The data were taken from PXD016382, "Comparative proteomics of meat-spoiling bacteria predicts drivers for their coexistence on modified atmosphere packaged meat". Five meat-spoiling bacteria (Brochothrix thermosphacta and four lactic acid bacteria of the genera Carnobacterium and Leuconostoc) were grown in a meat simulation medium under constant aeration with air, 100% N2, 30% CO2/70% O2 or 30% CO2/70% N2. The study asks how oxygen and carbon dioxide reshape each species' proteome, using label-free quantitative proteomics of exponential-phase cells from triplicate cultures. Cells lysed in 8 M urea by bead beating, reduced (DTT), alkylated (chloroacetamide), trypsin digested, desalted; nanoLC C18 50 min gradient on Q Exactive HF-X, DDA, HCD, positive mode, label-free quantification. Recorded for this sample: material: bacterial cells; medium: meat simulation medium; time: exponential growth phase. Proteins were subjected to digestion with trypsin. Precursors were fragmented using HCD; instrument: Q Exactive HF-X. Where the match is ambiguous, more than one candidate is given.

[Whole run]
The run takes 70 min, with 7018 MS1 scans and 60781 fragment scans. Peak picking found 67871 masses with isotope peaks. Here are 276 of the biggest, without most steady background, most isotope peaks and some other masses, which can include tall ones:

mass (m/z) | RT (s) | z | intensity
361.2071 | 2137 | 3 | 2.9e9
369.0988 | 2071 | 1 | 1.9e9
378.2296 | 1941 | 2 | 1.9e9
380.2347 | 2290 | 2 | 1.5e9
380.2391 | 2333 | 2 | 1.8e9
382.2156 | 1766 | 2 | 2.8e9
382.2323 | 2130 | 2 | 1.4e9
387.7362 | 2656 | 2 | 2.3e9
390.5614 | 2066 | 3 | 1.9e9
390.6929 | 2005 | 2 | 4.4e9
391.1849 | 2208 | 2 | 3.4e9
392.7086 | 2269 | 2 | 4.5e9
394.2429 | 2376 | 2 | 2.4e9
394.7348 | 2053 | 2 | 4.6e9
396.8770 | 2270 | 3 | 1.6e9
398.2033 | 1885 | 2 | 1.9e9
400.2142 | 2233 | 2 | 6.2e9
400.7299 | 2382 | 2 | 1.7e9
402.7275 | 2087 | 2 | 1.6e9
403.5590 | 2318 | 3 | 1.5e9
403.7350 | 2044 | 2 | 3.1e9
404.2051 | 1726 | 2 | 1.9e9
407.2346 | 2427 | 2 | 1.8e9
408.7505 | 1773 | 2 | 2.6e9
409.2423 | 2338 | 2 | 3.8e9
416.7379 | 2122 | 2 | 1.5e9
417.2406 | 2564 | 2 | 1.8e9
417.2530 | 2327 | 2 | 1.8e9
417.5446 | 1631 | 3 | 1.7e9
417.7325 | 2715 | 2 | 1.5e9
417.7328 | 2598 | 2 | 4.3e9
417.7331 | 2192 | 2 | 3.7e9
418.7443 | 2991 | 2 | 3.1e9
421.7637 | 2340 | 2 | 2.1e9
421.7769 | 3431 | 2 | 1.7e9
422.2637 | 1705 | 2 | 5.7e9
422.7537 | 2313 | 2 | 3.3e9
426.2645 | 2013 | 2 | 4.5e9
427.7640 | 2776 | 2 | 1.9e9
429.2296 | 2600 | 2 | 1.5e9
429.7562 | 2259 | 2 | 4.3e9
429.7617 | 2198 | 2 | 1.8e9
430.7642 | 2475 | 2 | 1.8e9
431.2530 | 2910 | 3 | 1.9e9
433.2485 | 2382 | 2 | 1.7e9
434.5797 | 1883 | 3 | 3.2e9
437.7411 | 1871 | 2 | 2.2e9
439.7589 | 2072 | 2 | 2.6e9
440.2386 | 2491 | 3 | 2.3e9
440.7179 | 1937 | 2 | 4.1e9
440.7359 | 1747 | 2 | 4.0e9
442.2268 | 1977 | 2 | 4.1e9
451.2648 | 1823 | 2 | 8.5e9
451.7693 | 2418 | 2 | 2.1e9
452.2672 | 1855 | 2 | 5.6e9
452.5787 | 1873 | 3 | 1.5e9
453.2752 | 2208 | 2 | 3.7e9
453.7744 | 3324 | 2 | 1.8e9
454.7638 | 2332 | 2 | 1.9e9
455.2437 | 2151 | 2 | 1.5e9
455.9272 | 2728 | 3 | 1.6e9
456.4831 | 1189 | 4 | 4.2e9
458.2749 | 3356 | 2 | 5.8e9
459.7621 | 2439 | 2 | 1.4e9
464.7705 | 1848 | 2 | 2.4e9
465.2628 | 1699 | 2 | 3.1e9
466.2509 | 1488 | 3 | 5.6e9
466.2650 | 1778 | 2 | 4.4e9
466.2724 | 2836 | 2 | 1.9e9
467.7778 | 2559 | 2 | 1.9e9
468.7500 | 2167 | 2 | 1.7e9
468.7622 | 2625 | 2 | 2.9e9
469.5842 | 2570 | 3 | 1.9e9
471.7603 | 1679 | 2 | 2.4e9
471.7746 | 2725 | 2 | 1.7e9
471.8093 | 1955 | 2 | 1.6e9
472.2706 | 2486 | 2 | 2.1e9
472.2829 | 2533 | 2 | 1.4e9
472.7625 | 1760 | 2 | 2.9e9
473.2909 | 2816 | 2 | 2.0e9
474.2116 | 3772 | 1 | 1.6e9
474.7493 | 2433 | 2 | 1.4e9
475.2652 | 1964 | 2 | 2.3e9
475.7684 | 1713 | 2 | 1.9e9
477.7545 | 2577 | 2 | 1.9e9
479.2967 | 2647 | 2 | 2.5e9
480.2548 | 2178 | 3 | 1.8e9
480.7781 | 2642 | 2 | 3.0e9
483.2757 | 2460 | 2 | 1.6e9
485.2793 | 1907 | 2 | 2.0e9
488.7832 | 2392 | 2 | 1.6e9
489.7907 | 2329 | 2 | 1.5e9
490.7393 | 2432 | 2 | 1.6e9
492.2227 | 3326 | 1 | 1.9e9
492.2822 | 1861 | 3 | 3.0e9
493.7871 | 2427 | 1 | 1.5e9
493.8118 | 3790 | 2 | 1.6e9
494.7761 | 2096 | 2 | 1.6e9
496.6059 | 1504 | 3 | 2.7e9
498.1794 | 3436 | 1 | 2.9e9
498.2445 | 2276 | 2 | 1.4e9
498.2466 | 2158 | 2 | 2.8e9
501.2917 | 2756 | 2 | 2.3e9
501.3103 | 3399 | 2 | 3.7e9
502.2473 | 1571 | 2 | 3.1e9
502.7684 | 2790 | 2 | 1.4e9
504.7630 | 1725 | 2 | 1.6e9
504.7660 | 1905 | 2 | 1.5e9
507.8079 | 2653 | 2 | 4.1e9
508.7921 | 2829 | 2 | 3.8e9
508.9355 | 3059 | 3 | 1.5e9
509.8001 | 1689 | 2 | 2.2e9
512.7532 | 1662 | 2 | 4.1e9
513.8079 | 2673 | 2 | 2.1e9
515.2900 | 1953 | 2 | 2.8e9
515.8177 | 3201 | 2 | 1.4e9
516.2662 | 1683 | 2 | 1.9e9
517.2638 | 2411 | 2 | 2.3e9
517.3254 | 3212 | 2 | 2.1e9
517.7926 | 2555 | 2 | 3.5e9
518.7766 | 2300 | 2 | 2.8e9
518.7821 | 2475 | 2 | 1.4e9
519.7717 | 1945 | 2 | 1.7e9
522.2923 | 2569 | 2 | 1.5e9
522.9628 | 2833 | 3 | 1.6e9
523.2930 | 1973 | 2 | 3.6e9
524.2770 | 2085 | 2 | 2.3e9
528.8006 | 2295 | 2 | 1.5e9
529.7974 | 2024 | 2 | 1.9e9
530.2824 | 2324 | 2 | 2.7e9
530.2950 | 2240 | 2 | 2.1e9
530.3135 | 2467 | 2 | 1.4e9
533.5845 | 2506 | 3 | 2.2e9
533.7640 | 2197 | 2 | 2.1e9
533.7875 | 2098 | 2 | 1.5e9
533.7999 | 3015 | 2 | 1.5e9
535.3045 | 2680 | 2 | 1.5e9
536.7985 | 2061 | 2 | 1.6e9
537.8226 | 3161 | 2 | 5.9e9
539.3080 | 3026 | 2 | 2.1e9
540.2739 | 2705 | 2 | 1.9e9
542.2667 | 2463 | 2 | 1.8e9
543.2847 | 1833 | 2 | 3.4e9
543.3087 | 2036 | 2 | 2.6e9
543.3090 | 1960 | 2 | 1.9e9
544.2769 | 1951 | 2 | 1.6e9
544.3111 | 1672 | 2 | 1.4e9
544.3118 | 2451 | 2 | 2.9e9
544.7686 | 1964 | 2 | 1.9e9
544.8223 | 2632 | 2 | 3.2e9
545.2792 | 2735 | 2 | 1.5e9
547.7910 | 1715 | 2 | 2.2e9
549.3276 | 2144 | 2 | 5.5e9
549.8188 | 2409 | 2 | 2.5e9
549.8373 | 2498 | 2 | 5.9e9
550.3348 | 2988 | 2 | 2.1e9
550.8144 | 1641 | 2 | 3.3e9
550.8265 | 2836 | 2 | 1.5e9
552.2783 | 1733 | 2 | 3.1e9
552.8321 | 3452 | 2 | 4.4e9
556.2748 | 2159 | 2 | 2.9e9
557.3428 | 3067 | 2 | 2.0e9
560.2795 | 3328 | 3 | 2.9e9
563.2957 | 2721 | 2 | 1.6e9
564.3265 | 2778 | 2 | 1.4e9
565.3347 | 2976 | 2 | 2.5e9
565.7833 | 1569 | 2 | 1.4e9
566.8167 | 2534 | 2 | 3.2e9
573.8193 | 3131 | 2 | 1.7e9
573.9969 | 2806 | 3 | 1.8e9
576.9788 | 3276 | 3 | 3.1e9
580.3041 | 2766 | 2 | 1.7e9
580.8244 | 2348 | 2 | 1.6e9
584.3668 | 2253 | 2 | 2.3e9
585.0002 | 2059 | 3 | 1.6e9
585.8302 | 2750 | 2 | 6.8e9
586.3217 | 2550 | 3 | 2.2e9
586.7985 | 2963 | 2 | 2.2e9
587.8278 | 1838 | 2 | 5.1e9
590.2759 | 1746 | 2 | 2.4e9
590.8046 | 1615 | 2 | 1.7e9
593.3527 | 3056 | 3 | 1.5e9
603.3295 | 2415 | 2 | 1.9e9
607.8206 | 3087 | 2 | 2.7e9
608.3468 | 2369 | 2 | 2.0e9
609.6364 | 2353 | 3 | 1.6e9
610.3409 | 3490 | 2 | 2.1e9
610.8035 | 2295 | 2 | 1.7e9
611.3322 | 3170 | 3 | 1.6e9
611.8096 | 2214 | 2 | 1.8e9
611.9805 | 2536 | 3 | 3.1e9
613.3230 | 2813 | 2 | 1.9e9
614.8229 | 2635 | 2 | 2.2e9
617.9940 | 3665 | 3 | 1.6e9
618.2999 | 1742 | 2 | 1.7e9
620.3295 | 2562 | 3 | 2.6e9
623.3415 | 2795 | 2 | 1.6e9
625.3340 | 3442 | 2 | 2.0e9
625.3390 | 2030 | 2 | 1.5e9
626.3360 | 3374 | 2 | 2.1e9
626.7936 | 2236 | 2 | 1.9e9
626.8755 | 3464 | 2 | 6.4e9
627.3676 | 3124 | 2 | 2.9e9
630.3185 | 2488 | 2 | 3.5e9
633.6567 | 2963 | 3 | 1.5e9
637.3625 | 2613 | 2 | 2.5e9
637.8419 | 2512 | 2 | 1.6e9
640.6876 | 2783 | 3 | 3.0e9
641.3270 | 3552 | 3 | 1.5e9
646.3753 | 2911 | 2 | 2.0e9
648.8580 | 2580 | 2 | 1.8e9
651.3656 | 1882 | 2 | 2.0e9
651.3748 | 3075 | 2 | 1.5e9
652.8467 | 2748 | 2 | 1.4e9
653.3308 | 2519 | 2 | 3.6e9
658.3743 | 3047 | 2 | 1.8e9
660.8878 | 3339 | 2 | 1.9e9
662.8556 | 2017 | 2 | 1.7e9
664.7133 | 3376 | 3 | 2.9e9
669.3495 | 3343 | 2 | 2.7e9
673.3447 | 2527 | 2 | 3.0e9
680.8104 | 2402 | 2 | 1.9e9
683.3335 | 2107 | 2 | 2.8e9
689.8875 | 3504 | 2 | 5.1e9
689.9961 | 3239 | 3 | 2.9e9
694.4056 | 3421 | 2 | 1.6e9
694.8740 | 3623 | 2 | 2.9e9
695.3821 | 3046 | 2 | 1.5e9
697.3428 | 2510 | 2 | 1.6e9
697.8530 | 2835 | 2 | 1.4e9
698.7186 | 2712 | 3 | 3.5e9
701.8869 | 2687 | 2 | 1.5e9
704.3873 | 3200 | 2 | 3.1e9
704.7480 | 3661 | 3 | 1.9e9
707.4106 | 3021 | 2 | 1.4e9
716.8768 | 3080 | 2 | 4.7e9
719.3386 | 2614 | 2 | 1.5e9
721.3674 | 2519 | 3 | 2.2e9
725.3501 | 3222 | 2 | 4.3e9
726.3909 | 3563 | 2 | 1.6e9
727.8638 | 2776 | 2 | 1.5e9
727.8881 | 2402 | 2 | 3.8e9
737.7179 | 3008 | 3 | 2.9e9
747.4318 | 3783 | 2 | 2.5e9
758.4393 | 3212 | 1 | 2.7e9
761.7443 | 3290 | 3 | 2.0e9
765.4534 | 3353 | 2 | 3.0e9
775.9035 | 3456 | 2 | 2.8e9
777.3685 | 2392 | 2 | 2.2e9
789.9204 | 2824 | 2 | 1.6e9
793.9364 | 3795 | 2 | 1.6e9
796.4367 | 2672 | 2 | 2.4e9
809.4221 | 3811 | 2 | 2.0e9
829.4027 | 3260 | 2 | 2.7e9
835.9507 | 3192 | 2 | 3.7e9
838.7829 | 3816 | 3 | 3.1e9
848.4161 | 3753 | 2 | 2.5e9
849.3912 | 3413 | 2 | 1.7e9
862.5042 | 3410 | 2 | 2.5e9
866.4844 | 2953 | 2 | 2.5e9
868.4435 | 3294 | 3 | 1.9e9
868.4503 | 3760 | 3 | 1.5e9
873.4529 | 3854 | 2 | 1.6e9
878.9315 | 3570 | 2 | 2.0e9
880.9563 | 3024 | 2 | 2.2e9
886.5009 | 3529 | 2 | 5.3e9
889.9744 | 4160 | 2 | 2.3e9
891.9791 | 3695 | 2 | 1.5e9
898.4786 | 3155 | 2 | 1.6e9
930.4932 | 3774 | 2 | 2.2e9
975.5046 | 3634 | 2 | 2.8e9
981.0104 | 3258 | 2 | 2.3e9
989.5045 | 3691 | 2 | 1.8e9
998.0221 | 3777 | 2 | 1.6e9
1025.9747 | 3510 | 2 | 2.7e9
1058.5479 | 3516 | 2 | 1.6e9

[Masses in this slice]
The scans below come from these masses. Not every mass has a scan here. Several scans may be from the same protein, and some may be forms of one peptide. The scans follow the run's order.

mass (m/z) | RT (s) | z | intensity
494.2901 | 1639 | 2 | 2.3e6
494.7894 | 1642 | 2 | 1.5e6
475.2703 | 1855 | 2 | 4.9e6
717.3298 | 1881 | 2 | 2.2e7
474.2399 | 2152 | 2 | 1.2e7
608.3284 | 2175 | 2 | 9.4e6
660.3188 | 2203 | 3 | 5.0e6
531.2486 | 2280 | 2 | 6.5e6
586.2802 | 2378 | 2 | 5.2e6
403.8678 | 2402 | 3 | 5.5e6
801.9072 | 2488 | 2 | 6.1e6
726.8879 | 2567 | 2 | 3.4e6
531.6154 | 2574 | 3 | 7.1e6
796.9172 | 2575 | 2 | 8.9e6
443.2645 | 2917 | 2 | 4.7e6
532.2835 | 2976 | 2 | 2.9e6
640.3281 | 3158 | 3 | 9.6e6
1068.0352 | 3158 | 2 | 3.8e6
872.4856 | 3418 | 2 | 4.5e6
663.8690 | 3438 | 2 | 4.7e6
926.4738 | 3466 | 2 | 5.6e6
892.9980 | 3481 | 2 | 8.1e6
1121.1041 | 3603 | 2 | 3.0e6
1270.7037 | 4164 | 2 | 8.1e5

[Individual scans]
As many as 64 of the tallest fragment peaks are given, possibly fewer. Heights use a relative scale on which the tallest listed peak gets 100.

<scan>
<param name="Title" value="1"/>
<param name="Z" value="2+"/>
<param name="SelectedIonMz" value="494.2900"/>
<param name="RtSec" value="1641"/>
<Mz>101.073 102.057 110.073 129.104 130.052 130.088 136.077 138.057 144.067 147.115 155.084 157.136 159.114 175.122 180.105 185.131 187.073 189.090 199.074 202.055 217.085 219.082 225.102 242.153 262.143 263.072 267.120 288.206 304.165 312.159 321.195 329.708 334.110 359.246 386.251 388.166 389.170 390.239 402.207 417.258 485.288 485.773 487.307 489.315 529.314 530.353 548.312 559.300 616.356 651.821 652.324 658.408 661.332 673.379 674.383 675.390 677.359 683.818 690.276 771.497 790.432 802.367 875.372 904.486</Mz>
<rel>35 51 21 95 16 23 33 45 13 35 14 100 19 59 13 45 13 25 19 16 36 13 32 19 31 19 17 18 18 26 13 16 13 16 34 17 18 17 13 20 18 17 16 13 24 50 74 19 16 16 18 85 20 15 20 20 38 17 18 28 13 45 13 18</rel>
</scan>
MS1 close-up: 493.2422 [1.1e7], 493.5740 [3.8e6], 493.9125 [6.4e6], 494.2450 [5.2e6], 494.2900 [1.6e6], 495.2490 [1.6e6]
Matched peaks: 175.12 = y1; 417.26 = y3; 530.35 = y4; 658.41 = y5; 329.71 = y5²⁺; 771.50 = y6; 386.25 = y6²⁺; 217.09 = b2; 321.20 = y5-NH3²⁺; 199.07 = b2-H2O; 312.16 = b3-H2O; 189.09 = a2; 485.29 = precursor-H2O²⁺; 485.77 = precursor-NH3²⁺; 101.07 = imm Q
Suggested sequence: DTIQINKR
How sure: 50%
Not ruled out: -
From: ATP-binding cassette domain-containing protein (KIJ07_01250, A0ABS7V113), if the peptide is right
Probably mixed in: IAM[+15.9949]DENLEGTKDK/3 at m/z 493.91, with 147.12 = y1; 185.13 = b2; 262.14 = y2; 390.24 = y3; 548.31 = y5; 677.36 = y6; 904.49 = y8

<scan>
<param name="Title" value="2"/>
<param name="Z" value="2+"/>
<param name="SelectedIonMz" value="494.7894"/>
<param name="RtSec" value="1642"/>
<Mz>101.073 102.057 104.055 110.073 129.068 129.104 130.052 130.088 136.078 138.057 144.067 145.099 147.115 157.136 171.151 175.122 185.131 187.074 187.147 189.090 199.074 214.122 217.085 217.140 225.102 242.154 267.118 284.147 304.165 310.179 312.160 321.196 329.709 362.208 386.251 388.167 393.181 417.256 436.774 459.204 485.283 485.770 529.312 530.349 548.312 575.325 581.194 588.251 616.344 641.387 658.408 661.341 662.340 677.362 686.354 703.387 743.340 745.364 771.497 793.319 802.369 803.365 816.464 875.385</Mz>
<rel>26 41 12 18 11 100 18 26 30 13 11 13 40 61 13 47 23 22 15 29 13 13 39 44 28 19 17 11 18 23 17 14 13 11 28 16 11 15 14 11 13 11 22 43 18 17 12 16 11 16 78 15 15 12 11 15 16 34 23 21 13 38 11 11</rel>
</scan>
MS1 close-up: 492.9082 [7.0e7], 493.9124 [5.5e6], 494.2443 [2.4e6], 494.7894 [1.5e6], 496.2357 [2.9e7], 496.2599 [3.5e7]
Matched peaks: 175.12 = y1; 417.26 = y3; 530.35 = y4; 658.41 = y5; 329.71 = y5²⁺; 771.50 = y6; 386.25 = y6²⁺; 436.77 = y7²⁺; 217.09 = b2; 641.39 = y5-NH3; 321.20 = y5-NH3²⁺; 199.07 = b2-H2O; 312.16 = b3-H2O; 189.09 = a2; 485.28 = precursor-H2O²⁺; 485.77 = precursor-NH3²⁺; 101.07 = imm Q
Suggested sequence: DTIQINKR isolated at M+1
How sure: 99%
Not ruled out: -
From: ATP-binding cassette domain-containing protein (KIJ07_01250, A0ABS7V113)

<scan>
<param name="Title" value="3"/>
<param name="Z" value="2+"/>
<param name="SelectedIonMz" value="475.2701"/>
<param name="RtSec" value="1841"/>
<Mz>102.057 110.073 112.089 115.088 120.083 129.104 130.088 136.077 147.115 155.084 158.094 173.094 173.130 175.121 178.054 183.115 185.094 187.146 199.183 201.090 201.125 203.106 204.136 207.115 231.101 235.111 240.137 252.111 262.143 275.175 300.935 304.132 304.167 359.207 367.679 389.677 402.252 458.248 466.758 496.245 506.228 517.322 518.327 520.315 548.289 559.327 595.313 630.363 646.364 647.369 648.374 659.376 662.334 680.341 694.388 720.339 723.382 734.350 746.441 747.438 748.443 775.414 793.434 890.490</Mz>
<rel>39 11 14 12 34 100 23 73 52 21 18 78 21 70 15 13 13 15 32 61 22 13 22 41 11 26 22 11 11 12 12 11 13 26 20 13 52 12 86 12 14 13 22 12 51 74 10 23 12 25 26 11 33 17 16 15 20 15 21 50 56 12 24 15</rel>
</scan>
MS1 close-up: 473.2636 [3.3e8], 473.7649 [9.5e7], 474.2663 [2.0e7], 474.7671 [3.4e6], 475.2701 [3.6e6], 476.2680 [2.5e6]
Matched peaks: 175.12 = y1; 402.25 = y3; 680.34 = y5; 793.43 = y6; 548.29 = b4; 662.33 = b5; 775.41 = b6; 158.09 = y1-NH3; 466.76 = precursor-NH3²⁺; 506.23 = int LYDN; 112.09 = imm R-NH3; 136.08 = imm Y
Suggested sequence: RLYDNIR
How sure: 98%
Not ruled out: -
From: HAD-IC family P-type ATPase (KII88_06165, A0AB35FZG1)

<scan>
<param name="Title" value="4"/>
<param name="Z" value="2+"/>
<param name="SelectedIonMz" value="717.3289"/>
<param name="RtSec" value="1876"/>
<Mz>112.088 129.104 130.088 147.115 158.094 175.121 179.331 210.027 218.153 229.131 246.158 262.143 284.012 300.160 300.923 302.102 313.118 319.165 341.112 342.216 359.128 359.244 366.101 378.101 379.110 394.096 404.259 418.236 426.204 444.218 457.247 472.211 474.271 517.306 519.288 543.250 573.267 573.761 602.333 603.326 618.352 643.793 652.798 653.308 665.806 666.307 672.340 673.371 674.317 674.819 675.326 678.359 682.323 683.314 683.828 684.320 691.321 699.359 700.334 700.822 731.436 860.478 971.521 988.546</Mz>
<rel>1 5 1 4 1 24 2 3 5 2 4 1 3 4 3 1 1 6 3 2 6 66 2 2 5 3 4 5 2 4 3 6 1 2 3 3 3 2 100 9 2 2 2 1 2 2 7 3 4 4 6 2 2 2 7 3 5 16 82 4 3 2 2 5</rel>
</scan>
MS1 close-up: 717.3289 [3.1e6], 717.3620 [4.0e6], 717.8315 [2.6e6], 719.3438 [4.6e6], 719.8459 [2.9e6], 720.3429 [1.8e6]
Matched peaks: none
Suggested sequence: no reliable match

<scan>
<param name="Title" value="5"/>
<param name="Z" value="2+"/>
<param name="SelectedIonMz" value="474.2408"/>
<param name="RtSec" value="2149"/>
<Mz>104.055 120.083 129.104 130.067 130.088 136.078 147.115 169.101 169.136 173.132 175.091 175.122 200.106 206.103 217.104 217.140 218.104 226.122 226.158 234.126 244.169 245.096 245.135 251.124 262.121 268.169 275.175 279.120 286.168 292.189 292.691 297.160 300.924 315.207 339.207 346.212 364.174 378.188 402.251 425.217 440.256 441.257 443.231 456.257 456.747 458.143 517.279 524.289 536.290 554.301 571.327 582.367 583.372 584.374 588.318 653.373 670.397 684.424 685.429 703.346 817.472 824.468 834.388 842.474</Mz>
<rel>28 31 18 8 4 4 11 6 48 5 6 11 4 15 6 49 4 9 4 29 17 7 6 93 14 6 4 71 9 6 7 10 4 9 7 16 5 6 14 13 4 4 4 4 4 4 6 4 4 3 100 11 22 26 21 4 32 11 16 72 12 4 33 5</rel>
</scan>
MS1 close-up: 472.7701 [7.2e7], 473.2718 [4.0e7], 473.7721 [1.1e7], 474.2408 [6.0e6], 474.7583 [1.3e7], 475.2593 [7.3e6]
Matched peaks: 175.12 = y1; 402.25 = y3; 517.28 = y4; 588.32 = y5; 703.35 = y6; 834.39 = y7; 245.14 = b2; 217.14 = a2; 104.06 = imm M
Suggested sequence: IMDADNLR
How sure: 99%
Not ruled out: -
From: HAD-IC family P-type ATPase (KII88_06165, A0AB35FZG1)
Probably mixed in: MFVPQAQK/2 at m/z 474.76, with 147.12 = y1; 275.18 = y2; 279.12 = b2; 346.21 = y3; 378.19 = b3; 571.33 = y5; 670.40 = y6; 817.47 = y7

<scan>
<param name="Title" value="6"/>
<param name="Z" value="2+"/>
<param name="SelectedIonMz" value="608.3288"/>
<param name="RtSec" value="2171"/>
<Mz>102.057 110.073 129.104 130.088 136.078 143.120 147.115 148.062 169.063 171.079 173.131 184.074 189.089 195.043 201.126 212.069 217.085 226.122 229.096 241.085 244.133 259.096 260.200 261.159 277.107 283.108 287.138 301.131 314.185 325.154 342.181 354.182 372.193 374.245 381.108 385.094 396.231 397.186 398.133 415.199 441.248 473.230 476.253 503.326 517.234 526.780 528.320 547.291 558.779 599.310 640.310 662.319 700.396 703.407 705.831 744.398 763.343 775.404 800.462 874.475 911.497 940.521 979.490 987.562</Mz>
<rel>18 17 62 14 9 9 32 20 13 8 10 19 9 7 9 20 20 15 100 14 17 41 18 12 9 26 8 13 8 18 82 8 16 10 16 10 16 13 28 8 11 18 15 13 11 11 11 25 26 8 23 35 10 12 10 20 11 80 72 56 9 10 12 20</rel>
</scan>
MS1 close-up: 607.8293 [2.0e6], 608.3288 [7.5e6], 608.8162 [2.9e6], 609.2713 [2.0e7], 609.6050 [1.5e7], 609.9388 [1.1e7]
Matched peaks: 147.12 = y1; 261.16 = y2; 476.25 = y4; 547.29 = y5; 662.32 = y6; 775.40 = y7; 874.48 = y8; 987.56 = y9; 229.10 = b2; 342.18 = b3; 441.25 = b4; 129.10 = y1-H2O; 130.09 = y1-NH3; 244.13 = y2-NH3; 372.19 = y3-NH3; 212.07 = b2-NH3; 325.15 = b3-NH3; 314.19 = a3; 287.14 = int ASQ
Suggested sequence: NNLVIDASQNK
How sure: 99%
Not ruled out: -
From: HAD-IC family P-type ATPase (KII88_06165, A0AB35FZG1)

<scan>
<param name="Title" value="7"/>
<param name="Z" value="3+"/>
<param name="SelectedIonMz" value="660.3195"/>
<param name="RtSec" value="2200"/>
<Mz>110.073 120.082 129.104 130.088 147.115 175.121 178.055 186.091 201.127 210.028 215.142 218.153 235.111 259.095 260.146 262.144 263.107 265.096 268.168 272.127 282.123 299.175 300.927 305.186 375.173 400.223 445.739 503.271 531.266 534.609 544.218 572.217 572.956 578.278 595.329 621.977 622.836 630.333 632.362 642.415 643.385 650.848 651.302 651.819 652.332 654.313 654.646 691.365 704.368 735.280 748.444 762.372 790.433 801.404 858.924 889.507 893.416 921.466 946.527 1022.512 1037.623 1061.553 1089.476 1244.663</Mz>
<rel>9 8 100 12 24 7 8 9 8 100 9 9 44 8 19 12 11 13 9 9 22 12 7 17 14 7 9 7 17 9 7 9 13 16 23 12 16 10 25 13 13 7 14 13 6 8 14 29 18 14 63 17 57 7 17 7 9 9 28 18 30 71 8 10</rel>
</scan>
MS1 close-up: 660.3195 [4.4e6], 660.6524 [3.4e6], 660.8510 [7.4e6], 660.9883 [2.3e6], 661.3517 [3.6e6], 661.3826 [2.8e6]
Matched peaks: 147.12 = y1; 218.15 = y2; 305.19 = y3; 762.37 = y7; 445.74 = y8²⁺; 1244.66 = y12; 622.84 = y12²⁺; 704.37 = y13²⁺; 801.40 = y15²⁺; 534.61 = y15³⁺; 858.92 = y16²⁺; 572.96 = y16³⁺; 621.98 = y17³⁺; 263.11 = b2; 572.22 = b5; 735.28 = b6; 1089.48 = b10; 129.10 = y1-H2O; 130.09 = y1-NH3; 201.13 = y2-NH3; 235.11 = a2; 544.22 = a5; 654.31 = precursor-H2O³⁺; 654.65 = precursor-NH3³⁺; 110.07 = imm H; 120.08 = imm F
Suggested sequence: DFDGHYPSGLKDNEVSAK
How sure: 99%
Not ruled out: -
From: HAD-IC family P-type ATPase (KII88_06165, A0AB35FZG1)
Probably mixed in: MKDGVVIMNASR/2 at m/z 660.85, with 175.12 = y1; 260.15 = b2; 375.17 = b3; 531.27 = b5; 578.28 = y5; 630.33 = b6; 691.37 = y6; 790.43 = y7; 889.51 = y8; 946.53 = y9; 1061.55 = y10

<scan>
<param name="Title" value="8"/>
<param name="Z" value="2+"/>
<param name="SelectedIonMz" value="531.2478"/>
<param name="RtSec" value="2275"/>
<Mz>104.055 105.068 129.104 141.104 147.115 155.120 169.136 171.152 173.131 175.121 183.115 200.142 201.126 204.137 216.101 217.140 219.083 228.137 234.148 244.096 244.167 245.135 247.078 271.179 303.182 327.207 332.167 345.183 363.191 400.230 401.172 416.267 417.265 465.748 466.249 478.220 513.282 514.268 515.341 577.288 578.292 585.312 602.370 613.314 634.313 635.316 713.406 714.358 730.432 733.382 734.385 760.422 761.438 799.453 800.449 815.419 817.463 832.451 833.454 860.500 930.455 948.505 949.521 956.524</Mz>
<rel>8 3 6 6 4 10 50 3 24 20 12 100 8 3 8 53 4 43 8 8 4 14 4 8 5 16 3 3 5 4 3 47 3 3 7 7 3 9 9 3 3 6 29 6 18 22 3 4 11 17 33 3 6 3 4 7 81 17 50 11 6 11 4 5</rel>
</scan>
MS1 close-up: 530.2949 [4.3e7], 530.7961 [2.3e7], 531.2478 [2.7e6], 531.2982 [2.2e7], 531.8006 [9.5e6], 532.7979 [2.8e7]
Matched peaks: 175.12 = y1; 303.18 = y2; 466.25 = y3; 613.31 = y4; 714.36 = y5; 815.42 = y6; 930.46 = y7; 247.08 = b2; 219.08 = a2; 104.06 = imm M
Suggested sequence: MDTTFYQR
How sure: 90%
Not ruled out: -
From: ATP-binding cassette domain-containing protein (KIJ07_01250, A0ABS7V113)
Probably mixed in: NIVVGVDESK/2 at m/z 530.29, with 147.12 = y1; 228.14 = b2; 234.15 = y2; 327.21 = b3; 363.19 = y3; 478.22 = y4; 577.29 = y5; 634.31 = y6; 733.38 = y7; 832.45 = y8

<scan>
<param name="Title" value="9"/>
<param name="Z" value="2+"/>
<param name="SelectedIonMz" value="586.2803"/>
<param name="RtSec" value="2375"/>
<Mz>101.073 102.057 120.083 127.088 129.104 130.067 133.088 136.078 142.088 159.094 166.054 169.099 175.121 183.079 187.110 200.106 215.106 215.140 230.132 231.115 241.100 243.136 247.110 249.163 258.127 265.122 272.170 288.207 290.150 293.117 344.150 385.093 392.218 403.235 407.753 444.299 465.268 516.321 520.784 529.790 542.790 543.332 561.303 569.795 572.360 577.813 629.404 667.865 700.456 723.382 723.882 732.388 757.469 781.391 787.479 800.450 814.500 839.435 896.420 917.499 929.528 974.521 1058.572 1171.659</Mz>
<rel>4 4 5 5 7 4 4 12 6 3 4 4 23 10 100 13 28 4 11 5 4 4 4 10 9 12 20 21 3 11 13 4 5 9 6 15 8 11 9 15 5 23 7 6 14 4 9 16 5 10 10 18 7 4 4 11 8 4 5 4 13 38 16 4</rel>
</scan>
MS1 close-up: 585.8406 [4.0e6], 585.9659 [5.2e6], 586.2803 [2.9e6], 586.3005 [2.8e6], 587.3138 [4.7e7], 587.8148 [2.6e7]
Matched peaks: 175.12 = y1; 288.21 = y2; 403.24 = y3; 561.30 = y5; 781.39 = y7; 896.42 = y8; 258.13 = b2-H2O; 101.07 = a1; 120.08 = imm F; 136.08 = imm Y
Suggested sequence: QFDGYTGDIR
How sure: 90%
Not ruled out: -
From: ATP-binding cassette domain-containing protein (KIJ07_01250, A0ABS7V113)

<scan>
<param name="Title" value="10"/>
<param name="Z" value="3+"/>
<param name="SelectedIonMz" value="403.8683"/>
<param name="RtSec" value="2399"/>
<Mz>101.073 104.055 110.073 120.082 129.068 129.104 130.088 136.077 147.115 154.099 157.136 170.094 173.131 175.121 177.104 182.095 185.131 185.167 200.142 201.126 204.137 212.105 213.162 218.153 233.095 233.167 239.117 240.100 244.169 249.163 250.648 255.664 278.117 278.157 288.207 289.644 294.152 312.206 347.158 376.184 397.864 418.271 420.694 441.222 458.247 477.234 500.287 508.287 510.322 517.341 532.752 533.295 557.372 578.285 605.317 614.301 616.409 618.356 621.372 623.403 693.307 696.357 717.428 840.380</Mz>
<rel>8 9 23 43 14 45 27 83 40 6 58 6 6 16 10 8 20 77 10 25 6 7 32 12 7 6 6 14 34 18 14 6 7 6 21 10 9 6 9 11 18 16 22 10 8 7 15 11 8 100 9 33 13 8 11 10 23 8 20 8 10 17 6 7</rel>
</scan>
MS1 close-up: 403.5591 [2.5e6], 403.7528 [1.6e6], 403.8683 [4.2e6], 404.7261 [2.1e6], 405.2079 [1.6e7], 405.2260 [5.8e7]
Matched peaks: 147.12 = y1; 278.16 = y2; 441.22 = y3; 578.29 = y4; 289.64 = y4²⁺; 693.31 = y5; 347.16 = y5²⁺; 840.38 = y6; 420.69 = y6²⁺; 477.23 = y7²⁺; 129.10 = y1-H2O; 130.09 = y1-NH3; 532.75 = y8-NH3²⁺; 239.12 = b2-H2O; 240.10 = b2-NH3; 614.30 = b5-H2O; 376.18 = b6-H2O²⁺; 101.07 = a1; 397.86 = precursor-H2O³⁺; 104.06 = imm M; 110.07 = imm H; 120.08 = imm F; 136.08 = imm Y
Suggested sequence: QQLFDHYMK
How sure: 99%
Not ruled out: -
From: ATP-binding cassette domain-containing protein (KIJ07_01250, A0ABS7V113)

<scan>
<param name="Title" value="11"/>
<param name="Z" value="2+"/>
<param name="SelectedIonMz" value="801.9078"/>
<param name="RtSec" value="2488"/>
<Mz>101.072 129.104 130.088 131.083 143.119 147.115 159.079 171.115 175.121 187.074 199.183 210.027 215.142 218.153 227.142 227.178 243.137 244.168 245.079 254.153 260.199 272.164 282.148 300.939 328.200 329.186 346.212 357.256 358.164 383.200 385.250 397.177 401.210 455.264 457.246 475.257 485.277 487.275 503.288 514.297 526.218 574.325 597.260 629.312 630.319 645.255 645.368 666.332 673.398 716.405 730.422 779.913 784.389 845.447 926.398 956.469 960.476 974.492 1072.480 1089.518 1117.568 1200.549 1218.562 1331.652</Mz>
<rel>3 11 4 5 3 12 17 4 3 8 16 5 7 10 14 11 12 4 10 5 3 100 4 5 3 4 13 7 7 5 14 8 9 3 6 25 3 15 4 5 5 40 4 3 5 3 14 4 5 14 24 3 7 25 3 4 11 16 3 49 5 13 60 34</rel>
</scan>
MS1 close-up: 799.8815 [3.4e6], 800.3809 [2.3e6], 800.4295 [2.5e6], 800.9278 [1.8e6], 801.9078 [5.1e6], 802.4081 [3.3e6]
Matched peaks: 147.12 = y1; 218.15 = y2; 346.21 = y3; 475.26 = y4; 574.33 = y5; 673.40 = y6; 730.42 = y7; 845.45 = y8; 974.49 = y9; 1089.52 = y10; 1218.56 = y11; 1331.65 = y12; 666.33 = y12²⁺; 159.08 = b2; 272.16 = b3; 385.25 = b4; 514.30 = b5; 129.10 = y1-H2O; 130.09 = y1-NH3; 328.20 = y3-H2O; 329.19 = y3-NH3; 457.25 = y4-H2O; 956.47 = y9-H2O; 1072.48 = y10-NH3; 1200.55 = y11-H2O; 254.15 = b3-H2O; 131.08 = a2; 244.17 = a3; 357.26 = a4; 199.18 = int II-CO; 215.14 = int IE-CO; 227.18 = int II; 243.14 = int IE; 245.08 = int ED; 358.16 = int IED; 101.07 = imm Q
Suggested sequence: SAIIEDEDGVVEQAK
How sure: 99%
Not ruled out: -
From: ATP-binding cassette domain-containing protein (KIJ07_01250, A0ABS7V113)

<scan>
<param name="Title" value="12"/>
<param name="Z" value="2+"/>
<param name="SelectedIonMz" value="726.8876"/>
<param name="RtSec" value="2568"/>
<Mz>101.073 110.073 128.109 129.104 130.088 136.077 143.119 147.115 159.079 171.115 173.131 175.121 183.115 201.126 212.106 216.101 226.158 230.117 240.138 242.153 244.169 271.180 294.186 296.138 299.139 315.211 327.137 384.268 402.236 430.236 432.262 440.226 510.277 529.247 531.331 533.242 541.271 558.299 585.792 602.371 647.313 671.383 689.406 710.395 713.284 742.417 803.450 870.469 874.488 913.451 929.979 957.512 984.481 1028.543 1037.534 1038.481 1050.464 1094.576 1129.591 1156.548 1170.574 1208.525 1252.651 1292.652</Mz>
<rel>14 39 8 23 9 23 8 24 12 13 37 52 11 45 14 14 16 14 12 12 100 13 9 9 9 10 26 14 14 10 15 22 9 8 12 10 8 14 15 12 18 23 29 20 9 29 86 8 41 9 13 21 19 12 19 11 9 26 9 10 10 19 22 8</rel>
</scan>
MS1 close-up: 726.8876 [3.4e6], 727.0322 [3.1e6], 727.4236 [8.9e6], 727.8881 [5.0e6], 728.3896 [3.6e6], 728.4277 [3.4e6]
Matched peaks: 147.12 = y1; 294.19 = y2; 803.45 = y7; 874.49 = y8; 1094.58 = y10; 1252.65 = y12; 201.13 = b2; 129.10 = y1-H2O; 130.09 = y1-NH3; 183.12 = b2-H2O; 240.14 = b3-H2O; 173.13 = a2; 216.10 = int GTG; 101.07 = imm Q; 136.08 = imm Y
Suggested sequence: VTGTGYAPNGQIFK
How sure: 99%
Not ruled out: -
From: HAD-IC family P-type ATPase (KII88_06165, A0AB35FZG1)
Probably mixed in: AGTM[+15.9949]TTVHAYTASQALQDAPK/3 at m/z 726.70, with 230.12 = b3; 244.17 = y2; 430.24 = y4; 558.30 = y5; 671.38 = y6; 742.42 = y7; 957.51 = y9; 1028.54 = y10; 1129.59 = y11

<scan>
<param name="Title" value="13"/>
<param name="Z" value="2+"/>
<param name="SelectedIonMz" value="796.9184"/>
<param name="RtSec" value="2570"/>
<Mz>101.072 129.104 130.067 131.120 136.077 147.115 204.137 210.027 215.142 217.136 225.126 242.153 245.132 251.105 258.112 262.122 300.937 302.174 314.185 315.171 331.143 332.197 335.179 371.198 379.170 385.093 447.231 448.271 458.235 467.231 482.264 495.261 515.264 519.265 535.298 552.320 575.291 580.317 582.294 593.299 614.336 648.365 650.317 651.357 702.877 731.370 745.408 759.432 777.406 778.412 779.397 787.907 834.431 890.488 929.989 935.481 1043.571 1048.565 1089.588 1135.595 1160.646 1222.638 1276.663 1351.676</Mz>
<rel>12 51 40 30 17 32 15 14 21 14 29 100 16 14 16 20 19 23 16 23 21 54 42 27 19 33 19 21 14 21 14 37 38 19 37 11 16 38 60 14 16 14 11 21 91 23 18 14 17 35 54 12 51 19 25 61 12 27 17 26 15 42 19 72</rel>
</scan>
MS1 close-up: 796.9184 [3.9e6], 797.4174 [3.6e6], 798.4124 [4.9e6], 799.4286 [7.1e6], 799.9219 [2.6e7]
Matched peaks: 147.12 = y1; 648.37 = y6; 777.41 = y7; 834.43 = y8; 935.48 = y9; 1048.57 = y10; 1135.60 = y11; 1222.64 = y12; 1351.68 = y13; 242.15 = b2; 371.20 = b3; 458.24 = b4; 129.10 = y1-H2O; 731.37 = y14-H2O²⁺; 225.13 = b2-NH3; 787.91 = precursor-H2O²⁺; 302.17 = int SLT; 101.07 = imm Q
Suggested sequence: IQESSLTGESDSVLK
How sure: 99%
Not ruled out: -
From: HAD-IC family P-type ATPase (KII88_06165, A0AB35FZG1)

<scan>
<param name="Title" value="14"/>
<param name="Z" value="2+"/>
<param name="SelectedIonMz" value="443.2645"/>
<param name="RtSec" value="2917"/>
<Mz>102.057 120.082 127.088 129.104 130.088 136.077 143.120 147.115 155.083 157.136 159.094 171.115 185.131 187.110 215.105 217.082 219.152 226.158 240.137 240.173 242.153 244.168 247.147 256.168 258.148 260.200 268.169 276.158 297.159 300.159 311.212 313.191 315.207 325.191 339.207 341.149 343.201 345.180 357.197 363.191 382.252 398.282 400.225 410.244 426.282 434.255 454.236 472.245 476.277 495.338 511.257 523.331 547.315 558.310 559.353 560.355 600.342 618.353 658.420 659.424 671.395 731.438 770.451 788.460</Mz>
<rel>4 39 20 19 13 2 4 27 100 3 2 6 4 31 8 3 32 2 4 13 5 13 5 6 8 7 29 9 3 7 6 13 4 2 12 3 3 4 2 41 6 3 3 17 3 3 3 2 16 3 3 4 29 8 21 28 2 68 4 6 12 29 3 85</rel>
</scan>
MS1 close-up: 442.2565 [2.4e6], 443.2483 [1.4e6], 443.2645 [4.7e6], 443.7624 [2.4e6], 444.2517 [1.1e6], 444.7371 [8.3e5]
Matched peaks: 147.12 = y1; 260.20 = y2; 171.12 = b2; 400.23 = b4; 129.10 = y1-H2O; 130.09 = y1-NH3; 143.12 = a2; 244.17 = a3; 434.26 = precursor-H2O²⁺; 102.06 = imm E
Suggested sequence: LGTQPEIK
How sure: 25%
Not ruled out: PEVVEAIK isolated at M+1 (confidence 10%)
From: Transporter (CKN69_12595, A0A7Z8CWN0, Carnobacterium divergens), if the peptide is right

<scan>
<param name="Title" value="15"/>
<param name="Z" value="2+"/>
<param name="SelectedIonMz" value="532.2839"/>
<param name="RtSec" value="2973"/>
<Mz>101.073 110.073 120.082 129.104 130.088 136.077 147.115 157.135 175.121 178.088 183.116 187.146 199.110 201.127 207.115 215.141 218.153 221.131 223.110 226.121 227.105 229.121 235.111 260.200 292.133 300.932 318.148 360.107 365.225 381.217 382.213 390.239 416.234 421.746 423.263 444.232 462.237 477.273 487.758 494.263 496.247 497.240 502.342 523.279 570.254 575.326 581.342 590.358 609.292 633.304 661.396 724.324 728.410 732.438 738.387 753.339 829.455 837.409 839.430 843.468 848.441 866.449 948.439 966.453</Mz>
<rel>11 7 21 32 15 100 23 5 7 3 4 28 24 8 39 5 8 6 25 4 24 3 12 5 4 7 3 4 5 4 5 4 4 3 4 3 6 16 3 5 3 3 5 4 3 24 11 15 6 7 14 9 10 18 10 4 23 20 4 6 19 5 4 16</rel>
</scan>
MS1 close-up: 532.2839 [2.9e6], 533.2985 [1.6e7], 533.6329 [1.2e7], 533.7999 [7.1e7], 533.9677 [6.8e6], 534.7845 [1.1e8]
Matched peaks: 147.12 = y1; 260.20 = y2; 423.26 = y3; 581.34 = y5; 728.41 = y6; 829.46 = y7; 235.11 = b2; 129.10 = y1-H2O; 130.09 = y1-NH3; 477.27 = y4-NH3; 487.76 = y8-H2O²⁺; 318.15 = b3-H2O; 207.12 = a2; 523.28 = precursor-H2O²⁺; 120.08 = imm F; 136.08 = imm Y
Suggested sequence: AYTFSAYLK
How sure: 99%
Not ruled out: -
From: ATP-binding cassette domain-containing protein (KIJ07_01250, A0ABS7V113)

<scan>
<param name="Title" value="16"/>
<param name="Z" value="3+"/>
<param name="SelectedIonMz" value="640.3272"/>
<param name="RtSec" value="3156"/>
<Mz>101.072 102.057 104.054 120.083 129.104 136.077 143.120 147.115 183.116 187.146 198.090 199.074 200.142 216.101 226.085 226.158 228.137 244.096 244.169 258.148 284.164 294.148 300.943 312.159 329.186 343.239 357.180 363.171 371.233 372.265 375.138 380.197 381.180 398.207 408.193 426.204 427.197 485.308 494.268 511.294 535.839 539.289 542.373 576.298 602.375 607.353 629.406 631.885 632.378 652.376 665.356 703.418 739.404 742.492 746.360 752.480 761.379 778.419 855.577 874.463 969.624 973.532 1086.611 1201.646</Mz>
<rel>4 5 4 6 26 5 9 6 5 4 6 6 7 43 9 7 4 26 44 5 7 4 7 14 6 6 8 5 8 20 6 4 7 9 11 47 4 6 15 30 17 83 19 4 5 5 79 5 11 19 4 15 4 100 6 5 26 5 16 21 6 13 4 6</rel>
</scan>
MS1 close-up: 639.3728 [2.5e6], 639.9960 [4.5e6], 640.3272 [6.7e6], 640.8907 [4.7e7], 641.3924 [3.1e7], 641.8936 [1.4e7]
Matched peaks: 576.30 = y4; 761.38 = y6; 874.46 = y7; 973.53 = y8; 1086.61 = y9; 1201.65 = y10; 665.36 = y11²⁺; 244.10 = b2; 375.14 = b3; 226.09 = b2-H2O; 216.10 = a2; 101.07 = imm Q; 102.06 = imm E; 104.05 = imm M; 136.08 = imm Y
Suggested sequence: NEMTLQDIVIGQTHYR isolated at M+1
How sure: 98%
Not ruled out: -
From: HAD-IC family P-type ATPase (KII88_06165, A0AB35FZG1)

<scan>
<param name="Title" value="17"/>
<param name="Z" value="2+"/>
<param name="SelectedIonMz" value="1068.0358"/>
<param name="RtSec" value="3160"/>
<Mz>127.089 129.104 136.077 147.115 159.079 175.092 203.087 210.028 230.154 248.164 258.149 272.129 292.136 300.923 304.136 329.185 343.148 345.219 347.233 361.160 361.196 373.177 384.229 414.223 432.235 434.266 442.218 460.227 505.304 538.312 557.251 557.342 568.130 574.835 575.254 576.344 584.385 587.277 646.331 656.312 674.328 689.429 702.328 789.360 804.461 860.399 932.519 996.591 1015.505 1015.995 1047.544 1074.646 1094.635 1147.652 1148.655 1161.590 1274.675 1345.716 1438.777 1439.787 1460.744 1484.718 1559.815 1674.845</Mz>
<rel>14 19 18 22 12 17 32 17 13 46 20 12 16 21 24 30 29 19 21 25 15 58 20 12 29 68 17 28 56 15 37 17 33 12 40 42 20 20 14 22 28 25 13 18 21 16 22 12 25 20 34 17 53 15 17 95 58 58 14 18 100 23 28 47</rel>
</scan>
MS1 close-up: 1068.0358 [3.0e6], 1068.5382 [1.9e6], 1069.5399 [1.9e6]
Matched peaks: 147.12 = y1; 248.16 = y2; 347.23 = y3; 434.27 = y4; 505.30 = y5; 576.34 = y6; 689.43 = y7; 804.46 = y8; 932.52 = y9; 1047.54 = y10; 1161.59 = y11; 1274.68 = y12; 1345.72 = y13; 1460.74 = y14; 1559.82 = y15; 1674.85 = y16; 203.09 = b2; 304.14 = b3; 361.16 = b4; 460.23 = b5; 575.25 = b6; 674.33 = b7; 789.36 = b8; 860.40 = b9; 129.10 = y1-H2O; 230.15 = y2-H2O; 343.15 = b4-H2O; 442.22 = b5-H2O; 557.25 = b6-H2O; 656.31 = b7-H2O; 175.09 = a2; 432.24 = a5; 646.33 = a7; 159.08 = int TG; 258.15 = int TGV; 272.13 = int GVD; 329.19 = int AASV; 373.18 = int TGVD
Suggested sequence: AMTGVDVDALNDQDLAASVTK isolated at M+1
How sure: 99%
Not ruled out: -
From: HAD-IC family P-type ATPase (KII88_06165, A0AB35FZG1)

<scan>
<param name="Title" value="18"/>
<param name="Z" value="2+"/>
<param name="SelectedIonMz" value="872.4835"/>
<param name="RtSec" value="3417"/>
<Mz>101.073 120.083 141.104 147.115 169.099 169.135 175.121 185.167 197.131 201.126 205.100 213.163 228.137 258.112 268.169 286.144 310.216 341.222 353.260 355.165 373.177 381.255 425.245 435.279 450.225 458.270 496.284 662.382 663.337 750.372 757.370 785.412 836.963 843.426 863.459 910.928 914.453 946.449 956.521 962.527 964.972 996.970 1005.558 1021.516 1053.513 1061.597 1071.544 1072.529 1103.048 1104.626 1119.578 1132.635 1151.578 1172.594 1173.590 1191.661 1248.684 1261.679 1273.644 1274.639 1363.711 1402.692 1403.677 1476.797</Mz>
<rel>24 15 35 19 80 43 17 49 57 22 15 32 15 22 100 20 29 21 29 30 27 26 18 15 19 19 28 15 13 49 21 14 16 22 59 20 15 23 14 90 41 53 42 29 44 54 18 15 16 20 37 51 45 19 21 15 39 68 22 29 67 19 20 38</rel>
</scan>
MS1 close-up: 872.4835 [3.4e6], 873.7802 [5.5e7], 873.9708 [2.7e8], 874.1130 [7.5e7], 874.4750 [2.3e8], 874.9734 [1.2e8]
Matched peaks: 147.12 = y1; 662.38 = y6; 1005.56 = y9; 1104.63 = y10; 1191.66 = y11; 1248.68 = y12; 1363.71 = y13; 1476.80 = y14; 197.13 = b2; 268.17 = b3; 381.26 = b4; 496.28 = b5; 169.14 = a2; 353.26 = a4; 286.14 = int IDG; 373.18 = int IDGS
Suggested sequence: VPAIDGSVTELTATLEK
How sure: 75%
Not ruled out: -

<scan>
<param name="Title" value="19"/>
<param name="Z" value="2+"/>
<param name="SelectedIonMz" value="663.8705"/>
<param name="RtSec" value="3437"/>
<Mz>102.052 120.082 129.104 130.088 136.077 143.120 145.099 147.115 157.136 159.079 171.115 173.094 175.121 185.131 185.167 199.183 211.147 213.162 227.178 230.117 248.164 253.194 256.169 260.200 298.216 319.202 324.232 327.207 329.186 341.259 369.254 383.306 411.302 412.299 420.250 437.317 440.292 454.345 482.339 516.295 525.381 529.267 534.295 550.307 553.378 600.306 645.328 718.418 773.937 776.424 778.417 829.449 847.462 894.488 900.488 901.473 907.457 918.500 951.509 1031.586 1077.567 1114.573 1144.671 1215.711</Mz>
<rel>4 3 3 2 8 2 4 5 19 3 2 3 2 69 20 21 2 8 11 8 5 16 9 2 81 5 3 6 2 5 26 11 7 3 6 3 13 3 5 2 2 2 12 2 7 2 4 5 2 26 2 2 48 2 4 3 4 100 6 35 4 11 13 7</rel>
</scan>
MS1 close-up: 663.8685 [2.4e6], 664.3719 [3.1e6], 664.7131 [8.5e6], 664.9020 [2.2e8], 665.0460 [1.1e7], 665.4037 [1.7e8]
Matched peaks: 147.12 = y1; 260.20 = y2; 894.49 = y7; 951.51 = y8; 1114.57 = y9; 213.16 = b2; 129.10 = y1-H2O; 130.09 = y1-NH3; 185.17 = a2; 120.08 = imm F; 136.08 = imm Y
Suggested sequence: VIYGFNEMLLK
How sure: 90%
Not ruled out: -
From: HAD-IC family P-type ATPase (KII88_06165, A0AB35FZG1)

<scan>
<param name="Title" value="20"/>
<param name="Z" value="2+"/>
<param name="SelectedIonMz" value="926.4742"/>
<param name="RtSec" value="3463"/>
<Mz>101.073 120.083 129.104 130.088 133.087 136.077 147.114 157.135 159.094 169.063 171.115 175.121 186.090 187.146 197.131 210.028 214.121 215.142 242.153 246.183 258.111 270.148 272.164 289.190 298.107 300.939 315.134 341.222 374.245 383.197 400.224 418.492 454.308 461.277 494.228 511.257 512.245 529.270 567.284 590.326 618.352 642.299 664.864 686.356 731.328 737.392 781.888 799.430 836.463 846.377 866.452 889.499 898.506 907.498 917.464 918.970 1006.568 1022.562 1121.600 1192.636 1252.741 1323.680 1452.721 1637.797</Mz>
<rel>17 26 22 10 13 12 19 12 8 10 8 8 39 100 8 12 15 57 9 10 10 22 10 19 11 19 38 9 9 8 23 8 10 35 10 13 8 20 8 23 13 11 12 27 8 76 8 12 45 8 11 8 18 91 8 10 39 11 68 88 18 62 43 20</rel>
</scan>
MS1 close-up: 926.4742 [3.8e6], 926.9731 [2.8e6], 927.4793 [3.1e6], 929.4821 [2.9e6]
Matched peaks: 147.11 = y1; 246.18 = y2; 374.25 = y3; 461.28 = y4; 590.33 = y5; 737.39 = y6; 836.46 = y7; 907.50 = y8; 1006.57 = y9; 1121.60 = y10; 1192.64 = y11; 1323.68 = y12; 1452.72 = y13; 1637.80 = y15; 215.14 = b2; 272.16 = b3; 400.22 = b4; 529.27 = b5; 846.38 = b8; 129.10 = y1-H2O; 130.09 = y1-NH3; 889.50 = y8-H2O; 781.89 = y14-H2O²⁺; 197.13 = b2-H2O; 383.20 = b4-NH3; 511.26 = b5-H2O; 512.25 = b5-NH3; 642.30 = b6-H2O; 187.15 = a2; 917.46 = precursor-H2O²⁺; 171.12 = int LG; 186.09 = int GQ; 258.11 = int QE; 315.13 = int GQE; 101.07 = imm Q; 120.08 = imm F
Suggested sequence: TLGQEMADVAVFESQVK
How sure: 99%
Not ruled out: -
From: ATP-binding cassette domain-containing protein (KIJ07_01250, A0ABS7V113)

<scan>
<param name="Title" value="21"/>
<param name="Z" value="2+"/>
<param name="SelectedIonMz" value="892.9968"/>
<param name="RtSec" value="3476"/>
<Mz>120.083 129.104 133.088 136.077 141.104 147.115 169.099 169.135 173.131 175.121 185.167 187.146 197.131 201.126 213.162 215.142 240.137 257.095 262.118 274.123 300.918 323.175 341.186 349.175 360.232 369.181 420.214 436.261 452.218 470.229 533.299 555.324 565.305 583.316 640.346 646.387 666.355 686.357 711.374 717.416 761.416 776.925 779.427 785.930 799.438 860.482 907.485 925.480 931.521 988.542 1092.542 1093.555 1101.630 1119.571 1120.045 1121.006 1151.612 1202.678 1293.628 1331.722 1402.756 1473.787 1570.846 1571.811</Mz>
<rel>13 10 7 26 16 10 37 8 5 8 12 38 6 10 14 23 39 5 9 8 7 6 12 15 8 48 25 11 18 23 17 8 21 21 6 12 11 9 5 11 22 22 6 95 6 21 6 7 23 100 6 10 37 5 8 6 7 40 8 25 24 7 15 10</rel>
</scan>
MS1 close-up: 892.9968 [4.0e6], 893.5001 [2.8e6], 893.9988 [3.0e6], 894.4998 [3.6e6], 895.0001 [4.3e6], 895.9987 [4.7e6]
Matched peaks: 147.12 = y1; 349.18 = y3; 420.21 = y4; 533.30 = y5; 646.39 = y6; 761.42 = y7; 860.48 = y8; 931.52 = y9; 988.54 = y10; 1101.63 = y11; 1202.68 = y12; 1331.72 = y13; 1402.76 = y14; 1473.79 = y15; 1570.85 = y16; 785.93 = y16²⁺; 215.14 = b2; 583.32 = b6; 129.10 = y1-H2O; 776.93 = y16-H2O²⁺; 197.13 = b2-H2O; 436.26 = b5-H2O; 565.31 = b6-H2O; 187.15 = a2; 555.32 = a6; 141.10 = int PA-CO; 169.10 = int PA; 240.14 = int PAA; 369.18 = int PAAE; 470.23 = int PAAET
Suggested sequence: TLPAAETLGAVDIIASDK
How sure: 99%
Not ruled out: -
From: HAD-IC family P-type ATPase (KII88_06165, A0AB35FZG1)

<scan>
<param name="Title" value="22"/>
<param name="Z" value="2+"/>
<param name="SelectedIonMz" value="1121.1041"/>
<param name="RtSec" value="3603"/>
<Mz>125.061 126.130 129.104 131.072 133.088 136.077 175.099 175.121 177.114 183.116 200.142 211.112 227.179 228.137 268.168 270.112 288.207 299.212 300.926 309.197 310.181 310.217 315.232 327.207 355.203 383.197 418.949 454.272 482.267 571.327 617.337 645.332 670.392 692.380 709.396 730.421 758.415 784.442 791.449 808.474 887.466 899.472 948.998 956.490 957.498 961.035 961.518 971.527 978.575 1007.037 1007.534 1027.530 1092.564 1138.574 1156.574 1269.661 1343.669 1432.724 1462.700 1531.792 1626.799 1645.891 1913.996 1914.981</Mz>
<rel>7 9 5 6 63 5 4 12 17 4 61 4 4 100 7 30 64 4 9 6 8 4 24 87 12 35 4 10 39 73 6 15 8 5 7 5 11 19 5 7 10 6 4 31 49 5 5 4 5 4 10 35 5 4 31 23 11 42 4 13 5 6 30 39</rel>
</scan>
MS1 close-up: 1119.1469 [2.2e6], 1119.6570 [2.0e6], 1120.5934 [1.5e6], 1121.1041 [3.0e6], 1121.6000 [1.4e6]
Matched peaks: 175.12 = y1; 288.21 = y2; 571.33 = y5; 670.39 = y6; 784.44 = y7; 899.47 = y8; 956.49 = y9; 1027.53 = y10; 1156.57 = y11; 1269.66 = y12; 1432.72 = y13; 1531.79 = y14; 1914.00 = y18; 957.50 = y18²⁺; 1007.04 = y19²⁺; 228.14 = b2; 327.21 = b3; 709.40 = b7; 808.47 = b8; 971.53 = b9; 211.11 = b2-NH3; 309.20 = b3-H2O; 310.18 = b3-NH3; 200.14 = a2; 299.21 = a3; 268.17 = int VPA; 270.11 = int PGD; 310.22 = int LVP; 383.20 = int PGDL; 482.27 = int PGDLV; 645.33 = int PGDLVY; 136.08 = imm Y; 1007.53 = y19²⁺ M+1
Suggested sequence: NLVPGDLVYLEAGDNVPADLR isolated at M+1
How sure: 99%
Not ruled out: -
From: HAD-IC family P-type ATPase (KII88_06165, A0AB35FZG1)

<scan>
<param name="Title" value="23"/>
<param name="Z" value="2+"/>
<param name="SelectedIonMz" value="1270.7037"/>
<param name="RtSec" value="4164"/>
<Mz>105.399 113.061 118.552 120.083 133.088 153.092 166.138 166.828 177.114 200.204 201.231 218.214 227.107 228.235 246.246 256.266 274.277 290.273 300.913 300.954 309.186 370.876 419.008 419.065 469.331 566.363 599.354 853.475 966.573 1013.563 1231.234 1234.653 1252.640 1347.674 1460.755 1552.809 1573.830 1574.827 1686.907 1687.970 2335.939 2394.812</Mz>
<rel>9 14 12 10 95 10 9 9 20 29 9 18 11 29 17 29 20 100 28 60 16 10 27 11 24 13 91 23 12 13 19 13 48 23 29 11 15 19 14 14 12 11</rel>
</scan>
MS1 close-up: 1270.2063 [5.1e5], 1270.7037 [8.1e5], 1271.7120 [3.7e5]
Matched peaks: 1347.67 = y13; 1460.76 = y14; 1573.83 = y15; 1686.91 = y16; 1013.56 = y19²⁺; 1234.65 = y23²⁺; 853.48 = b8; 966.57 = b9; 1574.83 = y15 M+1
Suggested sequence: ALITDPEILILDDALSAVDALTEK isolated at M+1
How sure: 65%
Not ruled out: VVDESGLRQFESLLIDM[+15.9949]IFGKK (confidence 15%)
From: ATP-binding cassette domain-containing protein (KIJ07_01250, A0ABS7V113), if the peptide is right

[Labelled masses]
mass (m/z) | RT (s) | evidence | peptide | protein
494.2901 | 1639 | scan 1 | DTIQINKR (uncertain) | ATP-binding cassette domain-containing protein (A0ABS7V113), if the peptide is right
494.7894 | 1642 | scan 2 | DTIQINKR isolated at M+1 | ATP-binding cassette domain-containing protein (A0ABS7V113)
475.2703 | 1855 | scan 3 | RLYDNIR | HAD-IC family P-type ATPase (A0AB35FZG1)
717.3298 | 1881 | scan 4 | unknown | -
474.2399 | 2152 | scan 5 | IMDADNLR | HAD-IC family P-type ATPase (A0AB35FZG1)
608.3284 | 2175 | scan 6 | NNLVIDASQNK | HAD-IC family P-type ATPase (A0AB35FZG1)
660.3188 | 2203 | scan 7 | DFDGHYPSGLKDNEVSAK | HAD-IC family P-type ATPase (A0AB35FZG1)
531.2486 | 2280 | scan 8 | MDTTFYQR | ATP-binding cassette domain-containing protein (A0ABS7V113)
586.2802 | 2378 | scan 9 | QFDGYTGDIR | ATP-binding cassette domain-containing protein (A0ABS7V113)
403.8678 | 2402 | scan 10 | QQLFDHYMK | ATP-binding cassette domain-containing protein (A0ABS7V113)
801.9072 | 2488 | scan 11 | SAIIEDEDGVVEQAK | ATP-binding cassette domain-containing protein (A0ABS7V113)
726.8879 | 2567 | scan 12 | VTGTGYAPNGQIFK | HAD-IC family P-type ATPase (A0AB35FZG1)
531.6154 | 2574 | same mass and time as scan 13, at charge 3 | IQESSLTGESDSVLK | HAD-IC family P-type ATPase (A0AB35FZG1)
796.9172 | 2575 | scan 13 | IQESSLTGESDSVLK | HAD-IC family P-type ATPase (A0AB35FZG1)
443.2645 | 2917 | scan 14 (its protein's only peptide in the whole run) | LGTQPEIK (only a guess) | Transporter (A0A7Z8CWN0), if the peptide is right (rests on one peptide)
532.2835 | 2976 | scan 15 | AYTFSAYLK | ATP-binding cassette domain-containing protein (A0ABS7V113)
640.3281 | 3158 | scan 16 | NEMTLQDIVIGQTHYR isolated at M+1 | HAD-IC family P-type ATPase (A0AB35FZG1)
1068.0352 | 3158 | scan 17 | AMTGVDVDALNDQDLAASVTK isolated at M+1 | HAD-IC family P-type ATPase (A0AB35FZG1)
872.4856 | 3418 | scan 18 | VPAIDGSVTELTATLEK (uncertain) | -
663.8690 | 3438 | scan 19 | VIYGFNEMLLK | HAD-IC family P-type ATPase (A0AB35FZG1)
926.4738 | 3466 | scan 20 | TLGQEMADVAVFESQVK | ATP-binding cassette domain-containing protein (A0ABS7V113)
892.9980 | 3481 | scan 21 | TLPAAETLGAVDIIASDK | HAD-IC family P-type ATPase (A0AB35FZG1)
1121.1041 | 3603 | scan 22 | NLVPGDLVYLEAGDNVPADLR isolated at M+1 | HAD-IC family P-type ATPase (A0AB35FZG1)
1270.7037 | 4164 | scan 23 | ALITDPEILILDDALSAVDALTEK isolated at M+1 (uncertain) | ATP-binding cassette domain-containing protein (A0ABS7V113), if the peptide is right

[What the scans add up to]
- Scans 2, 8, 9, 10, 11, 15 and 20: 7 peptides of ATP-binding cassette domain-containing protein (KIJ07_01250, A0ABS7V113). These scans cover residues 94-110, 212-236, 319-333, 388-397 and 405-413 of its 592 residues. Scans 1 and 23 may belong here too.
- Scans 3, 5, 6, 7, 12, 13, 16, 17, 19, 21 and 22: 11 peptides of HAD-IC family P-type ATPase (KII88_06165, A0AB35FZG1). These scans cover residues 30-47, 49-59, 146-189, 325-342, 349-389, 586-606 and 687-693 of its 896 residues.